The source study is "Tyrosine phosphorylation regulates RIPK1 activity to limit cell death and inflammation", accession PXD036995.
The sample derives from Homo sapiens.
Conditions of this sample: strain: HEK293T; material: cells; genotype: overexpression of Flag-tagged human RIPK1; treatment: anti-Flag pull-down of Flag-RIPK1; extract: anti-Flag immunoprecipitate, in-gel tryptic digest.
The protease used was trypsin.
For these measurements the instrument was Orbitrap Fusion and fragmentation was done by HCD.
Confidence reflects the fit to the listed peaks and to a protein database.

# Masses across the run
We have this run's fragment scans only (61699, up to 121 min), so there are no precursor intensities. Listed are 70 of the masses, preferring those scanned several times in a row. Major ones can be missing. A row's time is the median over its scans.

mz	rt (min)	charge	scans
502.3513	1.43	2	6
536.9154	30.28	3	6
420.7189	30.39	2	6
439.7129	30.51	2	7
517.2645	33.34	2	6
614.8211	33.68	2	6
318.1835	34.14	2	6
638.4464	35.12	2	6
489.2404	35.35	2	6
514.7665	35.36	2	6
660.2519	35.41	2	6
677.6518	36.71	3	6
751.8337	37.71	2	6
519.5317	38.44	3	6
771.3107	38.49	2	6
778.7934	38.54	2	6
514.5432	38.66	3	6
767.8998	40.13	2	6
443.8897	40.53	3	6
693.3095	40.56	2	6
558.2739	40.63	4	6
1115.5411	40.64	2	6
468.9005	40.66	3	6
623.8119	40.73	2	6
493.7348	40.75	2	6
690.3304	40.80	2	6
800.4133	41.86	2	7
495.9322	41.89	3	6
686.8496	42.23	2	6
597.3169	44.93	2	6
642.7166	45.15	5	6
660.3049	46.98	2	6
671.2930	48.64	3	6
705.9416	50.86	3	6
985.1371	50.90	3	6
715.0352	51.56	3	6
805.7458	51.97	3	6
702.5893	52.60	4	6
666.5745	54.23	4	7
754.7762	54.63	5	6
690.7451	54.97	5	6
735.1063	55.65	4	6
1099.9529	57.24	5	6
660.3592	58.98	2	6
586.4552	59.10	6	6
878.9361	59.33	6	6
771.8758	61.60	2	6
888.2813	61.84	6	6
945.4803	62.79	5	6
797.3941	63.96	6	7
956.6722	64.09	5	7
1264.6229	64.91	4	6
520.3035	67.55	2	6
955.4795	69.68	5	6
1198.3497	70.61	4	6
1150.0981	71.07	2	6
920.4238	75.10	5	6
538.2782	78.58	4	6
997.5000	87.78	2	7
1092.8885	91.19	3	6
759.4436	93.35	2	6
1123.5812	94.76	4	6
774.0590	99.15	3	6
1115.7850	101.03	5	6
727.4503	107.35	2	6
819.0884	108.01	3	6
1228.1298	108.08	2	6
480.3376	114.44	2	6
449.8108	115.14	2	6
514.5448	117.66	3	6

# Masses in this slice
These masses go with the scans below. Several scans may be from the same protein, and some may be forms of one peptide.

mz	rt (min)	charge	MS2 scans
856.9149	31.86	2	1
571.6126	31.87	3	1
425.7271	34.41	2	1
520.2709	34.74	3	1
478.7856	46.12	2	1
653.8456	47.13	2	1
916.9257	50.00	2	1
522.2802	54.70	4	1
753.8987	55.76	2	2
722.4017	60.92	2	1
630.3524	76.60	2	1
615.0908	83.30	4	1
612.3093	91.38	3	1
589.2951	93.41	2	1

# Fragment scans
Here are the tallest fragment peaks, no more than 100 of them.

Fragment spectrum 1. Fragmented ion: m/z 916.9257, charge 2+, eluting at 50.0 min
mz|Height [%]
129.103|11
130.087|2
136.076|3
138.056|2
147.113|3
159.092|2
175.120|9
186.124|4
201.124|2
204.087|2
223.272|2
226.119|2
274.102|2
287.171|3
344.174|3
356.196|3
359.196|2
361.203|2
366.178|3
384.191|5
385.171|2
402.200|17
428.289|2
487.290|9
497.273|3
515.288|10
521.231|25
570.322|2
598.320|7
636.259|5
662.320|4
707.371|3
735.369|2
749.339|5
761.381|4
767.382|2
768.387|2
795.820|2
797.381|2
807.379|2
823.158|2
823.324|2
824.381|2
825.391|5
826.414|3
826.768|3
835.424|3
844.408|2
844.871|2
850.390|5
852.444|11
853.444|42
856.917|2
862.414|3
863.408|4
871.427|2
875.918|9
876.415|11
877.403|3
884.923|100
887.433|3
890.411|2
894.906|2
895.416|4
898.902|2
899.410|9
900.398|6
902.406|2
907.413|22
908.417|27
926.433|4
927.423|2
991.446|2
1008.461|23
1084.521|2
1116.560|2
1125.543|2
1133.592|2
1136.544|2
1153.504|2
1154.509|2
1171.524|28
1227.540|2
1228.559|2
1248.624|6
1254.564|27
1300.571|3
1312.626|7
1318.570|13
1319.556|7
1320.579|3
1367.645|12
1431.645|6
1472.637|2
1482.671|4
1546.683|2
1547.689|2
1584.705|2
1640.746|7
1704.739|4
Ion assignments: 175.12 = y_1 +R | 361.20 = y_2 +W | 521.23 = y_3 +C(+57.02) | 636.26 = y_4 +D | 749.34 = y_5 +L | 850.39 = y_6 +T | 907.41 = y_7 +G | 1008.46 = y_8 +T | 1171.52 = y_9 +Y | 1318.57 = y_10 +M(+15.99) | 1431.65 = y_11 +I | 1546.68 = y_12 +D | 1704.74 = y_14 +GT | 186.12 = b_2 +KG | 287.17 = b_3 +T | 402.20 = b_4 +D | 515.29 = b_5 +I | 662.32 = b_6 +M(+15.99) | 825.39 = b_7 +Y | 926.43 = b_8 +T | 1312.63 = b_12 | 1472.64 = b_13 +C(+57.02) | 344.17 = y_2-NH3 | 1153.50 = y_9-H2O | 1154.51 = y_9-NH3 | 1254.56 = y_10-CH4SO | 1367.65 = y_11-CH4SO | 1482.67 = y_12-CH4SO | 1640.75 = y_14-CH4SO | 384.19 = b_4-H2O | 385.17 = b_4-NH3 | 497.27 = b_5-H2O | 598.32 = b_6-CH4SO | 761.38 = b_7-CH4SO | 807.38 = b_7-H2O | 1133.59 = b_11-CH4SO | 1248.62 = b_12-CH4SO | 487.29 = a_5 | 884.92 = precursor-CH4SO++ | 908.42 = precursor-NH3++ | 274.10 = internal GTD | 136.08 = imm. Y | 159.09 = imm. W | 1547.69 = y_12 isotope
Peptide call: KGTDIM(+15.99)YTGTLDC(+57.02)WR
Estimated confidence: 0.99
From: ADP/ATP translocase 2 (SLC25A5, P05141)

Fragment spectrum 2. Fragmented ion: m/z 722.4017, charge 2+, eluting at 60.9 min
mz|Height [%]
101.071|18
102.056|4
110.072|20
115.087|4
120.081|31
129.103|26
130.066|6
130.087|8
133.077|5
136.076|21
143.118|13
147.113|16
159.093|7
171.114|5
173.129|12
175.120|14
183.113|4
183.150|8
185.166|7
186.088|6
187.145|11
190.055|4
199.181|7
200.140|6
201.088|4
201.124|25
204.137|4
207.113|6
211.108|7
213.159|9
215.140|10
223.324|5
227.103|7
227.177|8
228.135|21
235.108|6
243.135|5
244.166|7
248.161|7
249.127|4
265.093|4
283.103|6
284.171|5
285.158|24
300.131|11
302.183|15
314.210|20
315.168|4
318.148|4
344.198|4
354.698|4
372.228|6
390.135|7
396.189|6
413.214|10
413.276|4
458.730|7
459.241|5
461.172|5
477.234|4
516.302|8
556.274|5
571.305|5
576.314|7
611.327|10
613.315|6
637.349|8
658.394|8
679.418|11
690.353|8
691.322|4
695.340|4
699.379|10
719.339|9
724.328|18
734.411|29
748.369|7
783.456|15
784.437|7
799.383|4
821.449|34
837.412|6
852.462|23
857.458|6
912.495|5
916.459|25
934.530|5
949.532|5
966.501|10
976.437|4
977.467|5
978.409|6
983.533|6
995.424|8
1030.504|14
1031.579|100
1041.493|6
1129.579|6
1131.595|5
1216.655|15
Ion assignments: 147.11 = y_1 +K | 248.16 = y_2 +T | 637.35 = y_5 +ELF | 734.41 = y_6 +P | 821.45 = y_7 +S | 934.53 = y_8 +I | 1031.58 = y_9 +P | 516.30 = y_9++ | 1216.66 = y_11 +GQ | 228.14 = b_2 +IN | 285.16 = b_3 +G | 413.21 = b_4 +Q | 129.10 = y_1-H2O | 130.09 = y_1-NH3 | 211.11 = b_2-NH3 | 396.19 = b_4-NH3 | 200.14 = a_2 | 300.13 = internal NGQ | 101.07 = imm. Q | 102.06 = imm. E | 120.08 = imm. F
Peptide call: INGQPISPELFTK
Estimated confidence: 0.99
From: Folylpolyglutamate synthase, mitochondrial (FPGS, Q05932)

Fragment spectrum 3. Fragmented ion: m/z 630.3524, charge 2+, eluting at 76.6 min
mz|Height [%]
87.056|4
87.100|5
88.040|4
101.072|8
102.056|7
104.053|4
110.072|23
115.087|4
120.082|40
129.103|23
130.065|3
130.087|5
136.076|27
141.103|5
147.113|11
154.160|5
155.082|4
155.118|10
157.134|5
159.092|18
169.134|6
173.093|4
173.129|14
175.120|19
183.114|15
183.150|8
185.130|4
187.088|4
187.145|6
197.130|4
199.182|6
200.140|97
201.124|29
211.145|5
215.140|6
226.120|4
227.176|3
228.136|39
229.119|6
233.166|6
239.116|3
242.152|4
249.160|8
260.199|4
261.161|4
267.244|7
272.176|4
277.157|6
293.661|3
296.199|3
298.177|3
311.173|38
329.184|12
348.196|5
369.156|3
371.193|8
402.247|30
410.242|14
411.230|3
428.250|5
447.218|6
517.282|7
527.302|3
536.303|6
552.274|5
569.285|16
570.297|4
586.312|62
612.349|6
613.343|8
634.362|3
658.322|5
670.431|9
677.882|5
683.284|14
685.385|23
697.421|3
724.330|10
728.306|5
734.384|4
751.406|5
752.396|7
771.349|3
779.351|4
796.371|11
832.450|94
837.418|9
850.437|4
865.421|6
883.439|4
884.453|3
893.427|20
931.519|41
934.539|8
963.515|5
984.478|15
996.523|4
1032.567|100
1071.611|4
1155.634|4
Ion assignments: 175.12 = y_1 +R | 586.31 = y_4 +PQW | 685.39 = y_5 +V | 832.45 = y_6 +F | 931.52 = y_7 +V | 1032.57 = y_8 +T | 228.14 = b_2 +NI | 329.18 = b_3 +T | 428.25 = b_4 +V | 569.29 = y_4-NH3 | 311.17 = b_3-H2O | 410.24 = b_4-H2O | 411.23 = b_4-NH3 | 87.06 = a_1 | 200.14 = a_2 | 169.13 = internal VP-CO | 173.13 = internal TV-CO | 183.11 = internal TV-H2O | 187.15 = internal IT-CO | 197.13 = internal VP | 201.12 = internal TV | 215.14 = internal IT | 226.12 = internal PQ | 348.20 = internal TVF | 101.07 = imm. Q | 120.08 = imm. F | 159.09 = imm. W
Peptide call: NITVFVPQWR
Estimated confidence: 0.99
From: NEDD4-binding protein 1 (N4BP1, O75113)

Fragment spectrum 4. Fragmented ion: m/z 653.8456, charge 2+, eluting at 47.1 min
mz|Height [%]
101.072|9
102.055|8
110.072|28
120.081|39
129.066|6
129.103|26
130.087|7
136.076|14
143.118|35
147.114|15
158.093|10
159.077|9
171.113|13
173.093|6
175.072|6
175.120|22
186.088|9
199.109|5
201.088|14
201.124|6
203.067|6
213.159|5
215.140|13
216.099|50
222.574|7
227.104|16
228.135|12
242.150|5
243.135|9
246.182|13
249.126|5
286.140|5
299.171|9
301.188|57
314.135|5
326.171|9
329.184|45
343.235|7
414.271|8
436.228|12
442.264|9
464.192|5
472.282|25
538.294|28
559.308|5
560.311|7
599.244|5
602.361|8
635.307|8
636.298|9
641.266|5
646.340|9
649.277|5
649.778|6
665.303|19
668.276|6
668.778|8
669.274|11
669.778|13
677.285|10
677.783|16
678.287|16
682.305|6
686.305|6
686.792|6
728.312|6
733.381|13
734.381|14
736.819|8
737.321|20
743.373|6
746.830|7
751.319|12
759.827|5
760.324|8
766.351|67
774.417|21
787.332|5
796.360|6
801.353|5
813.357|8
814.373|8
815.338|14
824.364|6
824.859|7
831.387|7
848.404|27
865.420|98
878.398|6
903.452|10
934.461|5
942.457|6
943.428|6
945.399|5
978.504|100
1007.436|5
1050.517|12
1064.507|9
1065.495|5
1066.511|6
Ion assignments: 175.12 = y_1 +R | 436.23 = y_3 +NF | 665.30 = y_5 +ND | 766.35 = y_6 +T | 865.42 = y_7 +V | 978.50 = y_8 +I | 159.08 = b_2 +TG | 216.10 = b_3 +G | 329.18 = b_4 +I | 442.26 = b_5 +I | 158.09 = y_1-NH3 | 301.19 = a_4 | 414.27 = a_5 | 228.14 = internal GGI | 120.08 = imm. F
Peptide call: TGGIIVTNDNFR
Estimated confidence: 0.99
From: NEDD4-binding protein 1 (N4BP1, O75113)

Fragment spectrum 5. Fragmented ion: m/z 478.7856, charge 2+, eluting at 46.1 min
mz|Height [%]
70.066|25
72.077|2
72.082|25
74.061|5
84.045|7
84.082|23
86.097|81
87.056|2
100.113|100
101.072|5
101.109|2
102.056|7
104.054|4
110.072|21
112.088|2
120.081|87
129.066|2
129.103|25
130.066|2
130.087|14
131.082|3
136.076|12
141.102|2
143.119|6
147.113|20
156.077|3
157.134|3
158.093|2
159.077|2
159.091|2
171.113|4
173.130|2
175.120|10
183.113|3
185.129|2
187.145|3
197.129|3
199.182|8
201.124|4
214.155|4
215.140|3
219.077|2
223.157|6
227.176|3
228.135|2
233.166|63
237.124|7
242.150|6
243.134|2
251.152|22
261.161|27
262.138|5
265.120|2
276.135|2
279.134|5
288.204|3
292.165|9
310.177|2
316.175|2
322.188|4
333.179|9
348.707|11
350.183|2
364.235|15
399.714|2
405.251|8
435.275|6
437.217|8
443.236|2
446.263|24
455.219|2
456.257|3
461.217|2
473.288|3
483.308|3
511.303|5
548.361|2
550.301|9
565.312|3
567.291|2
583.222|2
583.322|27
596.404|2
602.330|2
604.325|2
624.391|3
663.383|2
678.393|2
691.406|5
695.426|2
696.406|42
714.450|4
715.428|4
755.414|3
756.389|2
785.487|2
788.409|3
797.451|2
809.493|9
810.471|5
Ion assignments: 147.11 = y_1 +K | 262.14 = y_2 +D | 333.18 = y_3 +A | 446.26 = y_4 +L | 583.32 = y_5 +H | 292.17 = y_5++ | 696.41 = y_6 +L | 348.71 = y_6++ | 809.49 = y_7 +L | 405.25 = y_7++ | 261.16 = b_2 +FL | 511.30 = b_4 +LH | 624.39 = b_5 +L | 695.43 = b_6 +A | 129.10 = y_1-H2O | 130.09 = y_1-NH3 | 565.31 = y_5-H2O | 678.39 = y_6-H2O | 233.17 = a_2 | 483.31 = a_4 | 157.13 = internal LA-CO | 185.13 = internal LA | 199.18 = internal LL-CO | 223.16 = internal LH-CO | 227.18 = internal LL | 251.15 = internal LH | 322.19 = internal HLA | 364.24 = internal LLH | 435.28 = internal LHLA | 437.22 = internal HLAD | 84.08 = imm. K-NH3 | 86.10 = imm. L/I | 101.11 = imm. K | 110.07 = imm. H | 120.08 = imm. F
Peptide call: FLLHLADK
Estimated confidence: 0.99
From: NEDD4-binding protein 1 (N4BP1, O75113)

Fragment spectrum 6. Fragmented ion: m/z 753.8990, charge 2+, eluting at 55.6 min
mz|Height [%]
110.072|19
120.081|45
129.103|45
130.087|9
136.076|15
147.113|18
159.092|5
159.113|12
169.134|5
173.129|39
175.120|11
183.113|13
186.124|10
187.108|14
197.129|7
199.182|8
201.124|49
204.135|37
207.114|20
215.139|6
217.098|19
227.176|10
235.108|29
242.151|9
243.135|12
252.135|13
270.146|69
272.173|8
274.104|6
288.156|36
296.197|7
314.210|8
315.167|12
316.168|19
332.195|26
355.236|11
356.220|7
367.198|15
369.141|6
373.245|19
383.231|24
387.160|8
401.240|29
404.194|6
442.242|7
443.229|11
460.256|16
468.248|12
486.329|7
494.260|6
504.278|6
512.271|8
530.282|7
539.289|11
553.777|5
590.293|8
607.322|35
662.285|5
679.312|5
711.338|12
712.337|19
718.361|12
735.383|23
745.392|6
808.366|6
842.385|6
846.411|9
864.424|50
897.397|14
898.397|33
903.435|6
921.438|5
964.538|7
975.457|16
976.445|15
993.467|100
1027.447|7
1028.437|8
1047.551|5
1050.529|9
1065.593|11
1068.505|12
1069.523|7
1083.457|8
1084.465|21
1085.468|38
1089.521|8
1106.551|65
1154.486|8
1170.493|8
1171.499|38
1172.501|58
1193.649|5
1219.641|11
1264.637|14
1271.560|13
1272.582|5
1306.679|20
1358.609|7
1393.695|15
Ion assignments: 147.11 = y_1 +K | 204.14 = y_2 +G | 332.20 = y_3 +Q | 460.26 = y_4 +Q | 607.32 = y_5 +F | 735.38 = y_6 +Q | 864.42 = y_7 +E | 993.47 = y_8 +E | 1106.55 = y_9 +L | 553.78 = y_9++ | 1219.64 = y_10 +L | 1306.68 = y_11 +S | 1393.70 = y_12 +S | 201.12 = b_2 +IS | 288.16 = b_3 +S | 401.24 = b_4 +L | 1047.55 = b_9 | 129.10 = y_1-H2O | 130.09 = y_1-NH3 | 186.12 = y_2-H2O | 187.11 = y_2-NH3 | 315.17 = y_3-NH3 | 442.24 = y_4-H2O | 443.23 = y_4-NH3 | 590.29 = y_5-NH3 | 718.36 = y_6-NH3 | 846.41 = y_7-H2O | 975.46 = y_8-H2O | 976.45 = y_8-NH3 | 1089.52 = y_9-NH3 | 183.11 = b_2-H2O | 270.15 = b_3-H2O | 383.23 = b_4-H2O | 173.13 = a_2 | 373.25 = a_4 | 745.39 = precursor-NH3++ | 199.18 = internal LL-CO | 215.14 = internal LE-CO | 227.18 = internal LL | 243.14 = internal LE | 296.20 = internal SLL-H2O | 314.21 = internal SLL | 356.22 = internal LLE | 404.19 = internal QFQ | 120.08 = imm. F
Peptide call: ISSLLEEQFQQGK
Estimated confidence: 0.99
From: Small ribosomal subunit protein eS8 (RPS8, P62241)
Likely co-fragmented peptide: FSVSGEGEGDATYGK, 2+, precursor 752.34. Ions: 235.11 = b_2 | 367.20 = y_3 | 468.25 = y_4 | 711.34 = y_7 | 897.40 = y_9 | 1083.46 = y_11 | 1170.49 = y_12

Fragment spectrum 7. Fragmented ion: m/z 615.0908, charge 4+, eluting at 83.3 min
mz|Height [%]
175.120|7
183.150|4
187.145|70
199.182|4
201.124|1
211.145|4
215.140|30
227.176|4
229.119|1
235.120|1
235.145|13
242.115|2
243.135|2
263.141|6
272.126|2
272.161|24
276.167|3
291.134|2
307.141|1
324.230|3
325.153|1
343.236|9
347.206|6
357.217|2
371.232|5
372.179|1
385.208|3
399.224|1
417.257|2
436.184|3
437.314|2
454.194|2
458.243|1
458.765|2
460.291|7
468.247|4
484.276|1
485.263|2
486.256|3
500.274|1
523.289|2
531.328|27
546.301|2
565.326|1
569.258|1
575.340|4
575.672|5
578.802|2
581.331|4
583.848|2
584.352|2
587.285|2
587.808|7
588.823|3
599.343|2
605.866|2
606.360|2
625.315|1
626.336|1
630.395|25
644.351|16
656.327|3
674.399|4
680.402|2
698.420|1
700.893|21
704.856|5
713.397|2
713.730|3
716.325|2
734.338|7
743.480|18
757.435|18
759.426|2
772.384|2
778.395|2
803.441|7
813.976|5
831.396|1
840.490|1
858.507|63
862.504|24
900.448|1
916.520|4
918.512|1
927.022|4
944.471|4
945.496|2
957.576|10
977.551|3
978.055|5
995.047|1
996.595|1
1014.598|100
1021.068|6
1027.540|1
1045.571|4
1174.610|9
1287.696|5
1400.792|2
Ion assignments: 175.12 = y_1 +R | 417.26 = y_3 +NK | 546.30 = y_4 +E | 674.40 = y_5 +K | 803.44 = y_6 +E | 916.52 = y_7 +I | 458.77 = y_7++ | 1045.57 = y_8 +E | 523.29 = y_8++ | 1174.61 = y_9 +E | 587.81 = y_9++ | 1287.70 = y_10 +L | 644.35 = y_10++ | 1400.79 = y_11 +L | 700.89 = y_11++ | 757.44 = y_12++ +L | 813.98 = y_13++ +L | 862.50 = y_14++ +P | 575.34 = y_14+++ | 927.02 = y_15++ +E | 977.55 = y_16++ +T | 1021.07 = y_17++ +S | 713.40 = y_18+++ +P | 263.14 = b_2 +VY | 734.34 = b_7 | 831.40 = b_8 +P | 944.47 = b_9 +L | 578.80 = y_9-H2O++ | 918.51 = y_15-NH3++ | 587.29 = b_6-H2O | 716.33 = b_7-H2O | 235.15 = a_2 | 242.12 = internal GPS | 324.23 = internal PLL | 372.18 = internal LEE | 437.31 = internal PLLL | 485.26 = internal LLEE | 500.27 = internal EIEK | 575.67 = y_14+++ isotope | 713.73 = y_18+++ isotope | 978.06 = y_16++ isotope
Peptide call: VYGPSTEPLLLLEEIEKENKR
Estimated confidence: 0.99
From: NEDD4-binding protein 1 (N4BP1, O75113)
Likely co-fragmented peptide: TLGVDLVALATR, 2+, precursor 614.87. Ions: 215.14 = b_2 | 272.16 = b_3 | 276.17 = y_2 | 347.21 = y_3 | 371.23 = b_4 | 460.29 = y_4 | 486.26 = b_5 | 531.33 = y_5 | 599.34 = b_6 | 630.40 = y_6 | 743.48 = y_7 | 858.51 = y_8 | 957.58 = y_9 | 1014.60 = y_10

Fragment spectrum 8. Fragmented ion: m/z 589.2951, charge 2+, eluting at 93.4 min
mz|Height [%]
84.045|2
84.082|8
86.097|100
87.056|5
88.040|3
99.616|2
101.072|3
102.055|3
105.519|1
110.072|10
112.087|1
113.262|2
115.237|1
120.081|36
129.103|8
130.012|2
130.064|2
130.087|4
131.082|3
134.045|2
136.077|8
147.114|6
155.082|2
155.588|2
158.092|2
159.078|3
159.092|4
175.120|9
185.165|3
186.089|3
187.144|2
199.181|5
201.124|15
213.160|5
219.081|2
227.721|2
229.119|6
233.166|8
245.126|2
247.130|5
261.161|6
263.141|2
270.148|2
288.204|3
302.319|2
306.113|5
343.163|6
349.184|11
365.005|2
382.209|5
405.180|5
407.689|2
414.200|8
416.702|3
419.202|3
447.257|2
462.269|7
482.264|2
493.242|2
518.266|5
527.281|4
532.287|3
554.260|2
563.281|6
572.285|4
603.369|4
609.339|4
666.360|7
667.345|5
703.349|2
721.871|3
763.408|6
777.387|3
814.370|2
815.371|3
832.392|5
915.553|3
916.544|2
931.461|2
Ion assignments: 134.05 = y_1 +D | 247.13 = y_2 +L | 229.12 = b_2 +DL | 343.16 = b_3 +N | 414.20 = b_4 +A | 527.28 = b_5 +L | 832.39 = b_8 +SAM(+15.99) | 931.46 = b_9 +V | 667.35 = b_7-H2O | 815.37 = b_8-NH3 | 88.04 = a_1 | 201.12 = a_2 | 306.11 = internal SAM(+15.99) | 405.18 = internal SAM(+15.99)V | 86.10 = imm. L/I | 87.06 = imm. N
Peptide call: DLNALSAM(+15.99)VLD
Estimated confidence: 0.99
From: NEDD4-binding protein 1 (N4BP1, O75113)

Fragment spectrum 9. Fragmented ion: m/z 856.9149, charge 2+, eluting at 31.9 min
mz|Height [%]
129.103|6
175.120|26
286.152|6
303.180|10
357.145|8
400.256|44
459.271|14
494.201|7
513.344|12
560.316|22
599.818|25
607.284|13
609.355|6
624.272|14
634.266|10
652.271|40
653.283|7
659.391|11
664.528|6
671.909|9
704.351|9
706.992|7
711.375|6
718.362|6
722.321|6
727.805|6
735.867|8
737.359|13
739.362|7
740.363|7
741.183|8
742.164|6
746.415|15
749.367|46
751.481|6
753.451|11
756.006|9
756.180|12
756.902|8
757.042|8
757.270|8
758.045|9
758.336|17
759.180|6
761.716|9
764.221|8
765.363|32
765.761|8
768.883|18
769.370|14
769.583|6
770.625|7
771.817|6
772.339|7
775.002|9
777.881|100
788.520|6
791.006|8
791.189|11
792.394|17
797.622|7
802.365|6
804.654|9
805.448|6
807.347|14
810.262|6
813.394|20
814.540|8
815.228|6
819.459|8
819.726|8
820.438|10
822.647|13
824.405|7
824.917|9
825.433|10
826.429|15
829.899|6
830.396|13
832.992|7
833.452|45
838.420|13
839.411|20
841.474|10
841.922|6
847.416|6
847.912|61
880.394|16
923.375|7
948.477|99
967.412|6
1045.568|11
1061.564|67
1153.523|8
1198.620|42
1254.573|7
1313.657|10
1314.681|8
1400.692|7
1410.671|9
Ion assignments: 175.12 = y_1 +R | 303.18 = y_2 +Q | 459.27 = y_4 +GV | 560.32 = y_5 +T | 659.39 = y_6 +V | 746.42 = y_7 +S | 833.45 = y_8 +S | 948.48 = y_9 +D | 1061.56 = y_10 +I | 1198.62 = y_11 +H | 599.82 = y_11++ | 1313.66 = y_12 +D | 1400.69 = y_13 +S | 749.37 = y_14++ +P | 777.88 = y_15++ +G | 813.39 = y_16++ +A | 652.27 = b_7 | 765.36 = b_8 +I | 880.39 = b_9 +D | 967.41 = b_10 +S | 1153.52 = b_12 +SV | 1254.57 = b_13 +T | 1410.67 = b_15 +GV | 286.15 = y_2-NH3 | 740.36 = y_14-H2O++ | 768.88 = y_15-H2O++ | 769.37 = y_15-NH3++ | 634.27 = b_7-H2O | 737.36 = a_8 | 847.91 = precursor-H2O++ | 357.15 = internal GPSD
Peptide call: SAGPSDHIDSSVTGVQR
Estimated confidence: 0.99
From: NEDD4-binding protein 1 (N4BP1, O75113)

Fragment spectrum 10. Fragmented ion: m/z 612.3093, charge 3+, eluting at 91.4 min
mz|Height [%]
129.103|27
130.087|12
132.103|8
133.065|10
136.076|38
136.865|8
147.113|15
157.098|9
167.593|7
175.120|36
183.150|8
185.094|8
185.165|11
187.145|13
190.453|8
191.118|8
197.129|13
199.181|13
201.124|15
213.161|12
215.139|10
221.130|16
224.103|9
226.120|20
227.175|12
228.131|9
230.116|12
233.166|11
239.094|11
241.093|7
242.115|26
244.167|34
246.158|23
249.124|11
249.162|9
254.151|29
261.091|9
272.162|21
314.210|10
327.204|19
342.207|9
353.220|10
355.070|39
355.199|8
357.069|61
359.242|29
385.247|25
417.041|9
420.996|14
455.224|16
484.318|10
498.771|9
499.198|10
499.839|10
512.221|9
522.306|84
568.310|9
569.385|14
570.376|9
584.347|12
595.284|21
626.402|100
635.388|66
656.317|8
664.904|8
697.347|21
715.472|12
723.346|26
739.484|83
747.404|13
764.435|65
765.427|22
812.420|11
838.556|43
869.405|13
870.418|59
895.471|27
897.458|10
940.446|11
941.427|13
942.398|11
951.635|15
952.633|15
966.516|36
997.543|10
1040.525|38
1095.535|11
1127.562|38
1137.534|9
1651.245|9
Ion assignments: 175.12 = y_1 +R | 246.16 = y_2 +A | 359.24 = y_3 +L | 522.31 = y_4 +Y | 635.39 = y_5 +L | 764.44 = y_6 +E | 895.47 = y_7 +M | 966.52 = y_8 +A | 869.41 = b_8 | 940.45 = b_9 +A | 747.40 = y_6-NH3 | 723.35 = b_7-NH3 | 242.12 = a_3 | 568.31 = internal PQTQL | 136.08 = imm. Y
Peptide call: GDPQTQLEAMELYLAR
Estimated confidence: 0.99
From: Folylpolyglutamate synthase, mitochondrial (FPGS, Q05932)

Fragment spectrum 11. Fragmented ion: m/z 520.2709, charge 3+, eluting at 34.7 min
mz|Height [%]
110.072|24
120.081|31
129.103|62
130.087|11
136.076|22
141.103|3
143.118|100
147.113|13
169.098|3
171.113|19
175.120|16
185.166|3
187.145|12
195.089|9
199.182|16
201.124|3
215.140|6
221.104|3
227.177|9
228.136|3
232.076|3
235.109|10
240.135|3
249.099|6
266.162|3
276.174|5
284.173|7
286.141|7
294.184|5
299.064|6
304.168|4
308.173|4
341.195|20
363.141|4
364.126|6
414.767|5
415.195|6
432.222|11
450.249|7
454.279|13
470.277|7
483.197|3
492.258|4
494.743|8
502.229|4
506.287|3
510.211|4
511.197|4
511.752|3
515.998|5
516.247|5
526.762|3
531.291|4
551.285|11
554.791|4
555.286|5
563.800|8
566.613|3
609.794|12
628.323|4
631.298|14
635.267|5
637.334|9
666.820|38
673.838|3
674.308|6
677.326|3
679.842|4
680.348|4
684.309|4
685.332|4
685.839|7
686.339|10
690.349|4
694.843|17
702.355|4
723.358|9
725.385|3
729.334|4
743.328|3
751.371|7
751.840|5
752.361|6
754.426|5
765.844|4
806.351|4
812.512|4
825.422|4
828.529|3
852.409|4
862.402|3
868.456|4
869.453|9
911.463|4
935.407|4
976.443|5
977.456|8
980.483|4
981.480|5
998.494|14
Ion assignments: 175.12 = y_1 +R | 674.31 = y_6 | 494.74 = y_9++ +ASR | 551.29 = y_10++ +I | 631.30 = y_11++ +C(+57.02) | 666.82 = y_12++ +A | 723.36 = y_13++ +L | 227.18 = b_2 +LL | 199.18 = a_2
Peptide call: LLAC(+57.02)IASRPGQC(+57.02)GR
Estimated confidence: 0.90
From: Small ribosomal subunit protein eS8 (RPS8, P62241)

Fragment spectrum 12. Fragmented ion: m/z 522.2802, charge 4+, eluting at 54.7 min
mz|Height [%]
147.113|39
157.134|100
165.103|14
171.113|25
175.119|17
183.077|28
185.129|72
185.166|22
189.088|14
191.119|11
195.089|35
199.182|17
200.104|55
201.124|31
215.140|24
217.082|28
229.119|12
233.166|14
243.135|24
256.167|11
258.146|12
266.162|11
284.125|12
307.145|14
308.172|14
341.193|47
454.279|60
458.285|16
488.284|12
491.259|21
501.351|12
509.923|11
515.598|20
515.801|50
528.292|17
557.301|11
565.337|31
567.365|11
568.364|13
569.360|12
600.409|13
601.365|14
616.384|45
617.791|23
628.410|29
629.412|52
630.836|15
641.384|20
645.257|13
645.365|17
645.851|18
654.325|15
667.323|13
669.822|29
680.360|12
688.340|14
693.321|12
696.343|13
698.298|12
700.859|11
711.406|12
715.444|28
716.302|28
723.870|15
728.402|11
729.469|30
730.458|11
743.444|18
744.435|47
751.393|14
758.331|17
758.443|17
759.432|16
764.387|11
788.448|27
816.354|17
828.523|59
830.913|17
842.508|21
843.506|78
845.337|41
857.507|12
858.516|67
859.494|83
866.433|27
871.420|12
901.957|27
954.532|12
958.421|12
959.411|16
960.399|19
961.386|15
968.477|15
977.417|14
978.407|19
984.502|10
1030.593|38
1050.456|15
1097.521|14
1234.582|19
Ion assignments: nothing assigned
Peptide call: no confident match

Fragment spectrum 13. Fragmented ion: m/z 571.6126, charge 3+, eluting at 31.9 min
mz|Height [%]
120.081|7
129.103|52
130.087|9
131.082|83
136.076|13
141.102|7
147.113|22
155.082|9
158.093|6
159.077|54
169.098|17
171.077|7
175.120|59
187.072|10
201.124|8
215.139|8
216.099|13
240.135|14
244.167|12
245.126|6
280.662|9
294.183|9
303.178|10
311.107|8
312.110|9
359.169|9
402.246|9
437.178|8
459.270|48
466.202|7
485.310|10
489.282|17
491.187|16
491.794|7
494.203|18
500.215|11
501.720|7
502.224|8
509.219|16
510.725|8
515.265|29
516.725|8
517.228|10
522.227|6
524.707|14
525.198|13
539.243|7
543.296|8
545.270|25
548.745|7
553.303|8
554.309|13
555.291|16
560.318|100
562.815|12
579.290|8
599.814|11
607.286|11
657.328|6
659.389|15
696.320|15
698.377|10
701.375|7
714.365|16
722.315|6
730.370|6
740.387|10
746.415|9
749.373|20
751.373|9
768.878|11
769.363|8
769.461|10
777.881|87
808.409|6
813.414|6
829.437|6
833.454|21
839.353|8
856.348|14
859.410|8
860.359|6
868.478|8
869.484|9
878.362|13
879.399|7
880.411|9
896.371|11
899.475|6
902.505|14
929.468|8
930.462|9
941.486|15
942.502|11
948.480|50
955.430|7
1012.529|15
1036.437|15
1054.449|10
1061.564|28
Same neutral mass as scan 9, in a different charge state and at about the same time. The peaks in common include that scan's y_6, y_7, y_8, y_9, y_10, y_11++, y_14++ and y_15++.
Ion assignments: 175.12 = y_1 +R | 303.18 = y_2 +Q | 402.25 = y_3 +V | 459.27 = y_4 +G | 560.32 = y_5 +T | 280.66 = y_5++ | 659.39 = y_6 +V | 746.42 = y_7 +S | 833.45 = y_8 +S | 948.48 = y_9 +D | 1061.56 = y_10 +I | 599.81 = y_11++ +H | 657.33 = y_12++ +D | 749.37 = y_14++ +PS | 777.88 = y_15++ +G | 159.08 = b_2 +SA | 216.10 = b_3 +G | 1054.45 = b_11 | 158.09 = y_1-NH3 | 543.30 = y_5-NH3 | 930.46 = y_9-H2O | 768.88 = y_15-H2O++ | 769.36 = y_15-NH3++ | 1036.44 = b_11-H2O | 131.08 = a_2 | 155.08 = internal GP | 201.12 = internal VT | 437.18 = internal PSDH
Peptide call: SAGPSDHIDSSVTGVQR
Estimated confidence: 0.99
From: NEDD4-binding protein 1 (N4BP1, O75113)

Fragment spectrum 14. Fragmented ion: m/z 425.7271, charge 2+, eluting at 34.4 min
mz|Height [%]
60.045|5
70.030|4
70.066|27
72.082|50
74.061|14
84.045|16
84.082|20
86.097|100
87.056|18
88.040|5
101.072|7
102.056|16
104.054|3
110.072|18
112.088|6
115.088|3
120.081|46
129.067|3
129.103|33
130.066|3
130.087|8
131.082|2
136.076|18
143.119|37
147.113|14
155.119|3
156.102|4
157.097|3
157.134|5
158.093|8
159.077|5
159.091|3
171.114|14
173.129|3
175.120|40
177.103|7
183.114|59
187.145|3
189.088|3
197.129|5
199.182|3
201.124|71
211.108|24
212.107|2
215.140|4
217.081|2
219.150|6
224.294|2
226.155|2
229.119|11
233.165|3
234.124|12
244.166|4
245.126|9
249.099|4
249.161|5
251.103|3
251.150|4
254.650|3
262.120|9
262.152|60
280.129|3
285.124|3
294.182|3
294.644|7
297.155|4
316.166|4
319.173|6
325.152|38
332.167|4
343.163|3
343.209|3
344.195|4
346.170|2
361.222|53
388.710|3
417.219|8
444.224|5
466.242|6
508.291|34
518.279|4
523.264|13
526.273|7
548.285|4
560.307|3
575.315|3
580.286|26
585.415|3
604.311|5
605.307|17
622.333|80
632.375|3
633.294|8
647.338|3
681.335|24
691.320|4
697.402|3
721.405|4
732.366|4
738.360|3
Ion assignments: 175.12 = y_1 +R | 262.15 = y_2 +S | 361.22 = y_3 +V | 508.29 = y_4 +F | 254.65 = y_4++ | 622.33 = y_5 +N | 721.41 = y_6 +V | 229.12 = b_2 +EV | 343.16 = b_3 +N | 158.09 = y_1-NH3 | 245.13 = y_2-NH3 | 343.21 = y_3-H2O | 344.20 = y_3-NH3 | 605.31 = y_5-NH3 | 211.11 = b_2-H2O | 325.15 = b_3-H2O | 102.06 = a_1 | 201.12 = a_2 | 417.22 = precursor-NH3++ | 234.12 = internal NF-CO | 262.12 = internal NF | 60.05 = imm. S | 72.08 = imm. V | 84.05 = imm. E-H2O | 87.06 = imm. N | 112.09 = imm. R-NH3 | 120.08 = imm. F
Peptide call: EVNFVSR
Estimated confidence: 0.99
From: NEDD4-binding protein 1 (N4BP1, O75113)

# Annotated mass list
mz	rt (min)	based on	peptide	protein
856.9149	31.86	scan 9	SAGPSDHIDSSVTGVQR	N4BP1
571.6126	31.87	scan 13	SAGPSDHIDSSVTGVQR	N4BP1
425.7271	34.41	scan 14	EVNFVSR	N4BP1
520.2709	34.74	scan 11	LLAC(+57.02)IASRPGQC(+57.02)GR	RPS8
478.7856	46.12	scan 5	FLLHLADK	N4BP1
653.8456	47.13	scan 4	TGGIIVTNDNFR	N4BP1
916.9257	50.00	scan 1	KGTDIM(+15.99)YTGTLDC(+57.02)WR	SLC25A5
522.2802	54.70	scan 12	unknown	-
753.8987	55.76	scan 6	ISSLLEEQFQQGK	RPS8
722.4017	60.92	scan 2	INGQPISPELFTK	FPGS
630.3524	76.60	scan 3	NITVFVPQWR	N4BP1
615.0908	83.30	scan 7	VYGPSTEPLLLLEEIEKENKR	N4BP1
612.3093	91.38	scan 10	GDPQTQLEAMELYLAR	FPGS
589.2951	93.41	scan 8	DLNALSAM(+15.99)VLD	N4BP1

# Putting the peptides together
- Scans 2 and 10: 2 peptides of Folylpolyglutamate synthase, mitochondrial (FPGS, Q05932). These scans cover residues 70-85 and 142-154 of its 587 residues.
- Scans 3, 4, 5, 7, 8, 9, 13 and 14: 7 peptides of NEDD4-binding protein 1 (N4BP1, O75113). These scans cover residues 370-390, 503-509, 579-595, 656-665, 707-726 and 886-896 of its 896 residues.
- Scans 6 and 11: 2 peptides of Small ribosomal subunit protein eS8 (RPS8, P62241). These scans cover residues 158-184 of its 208 residues.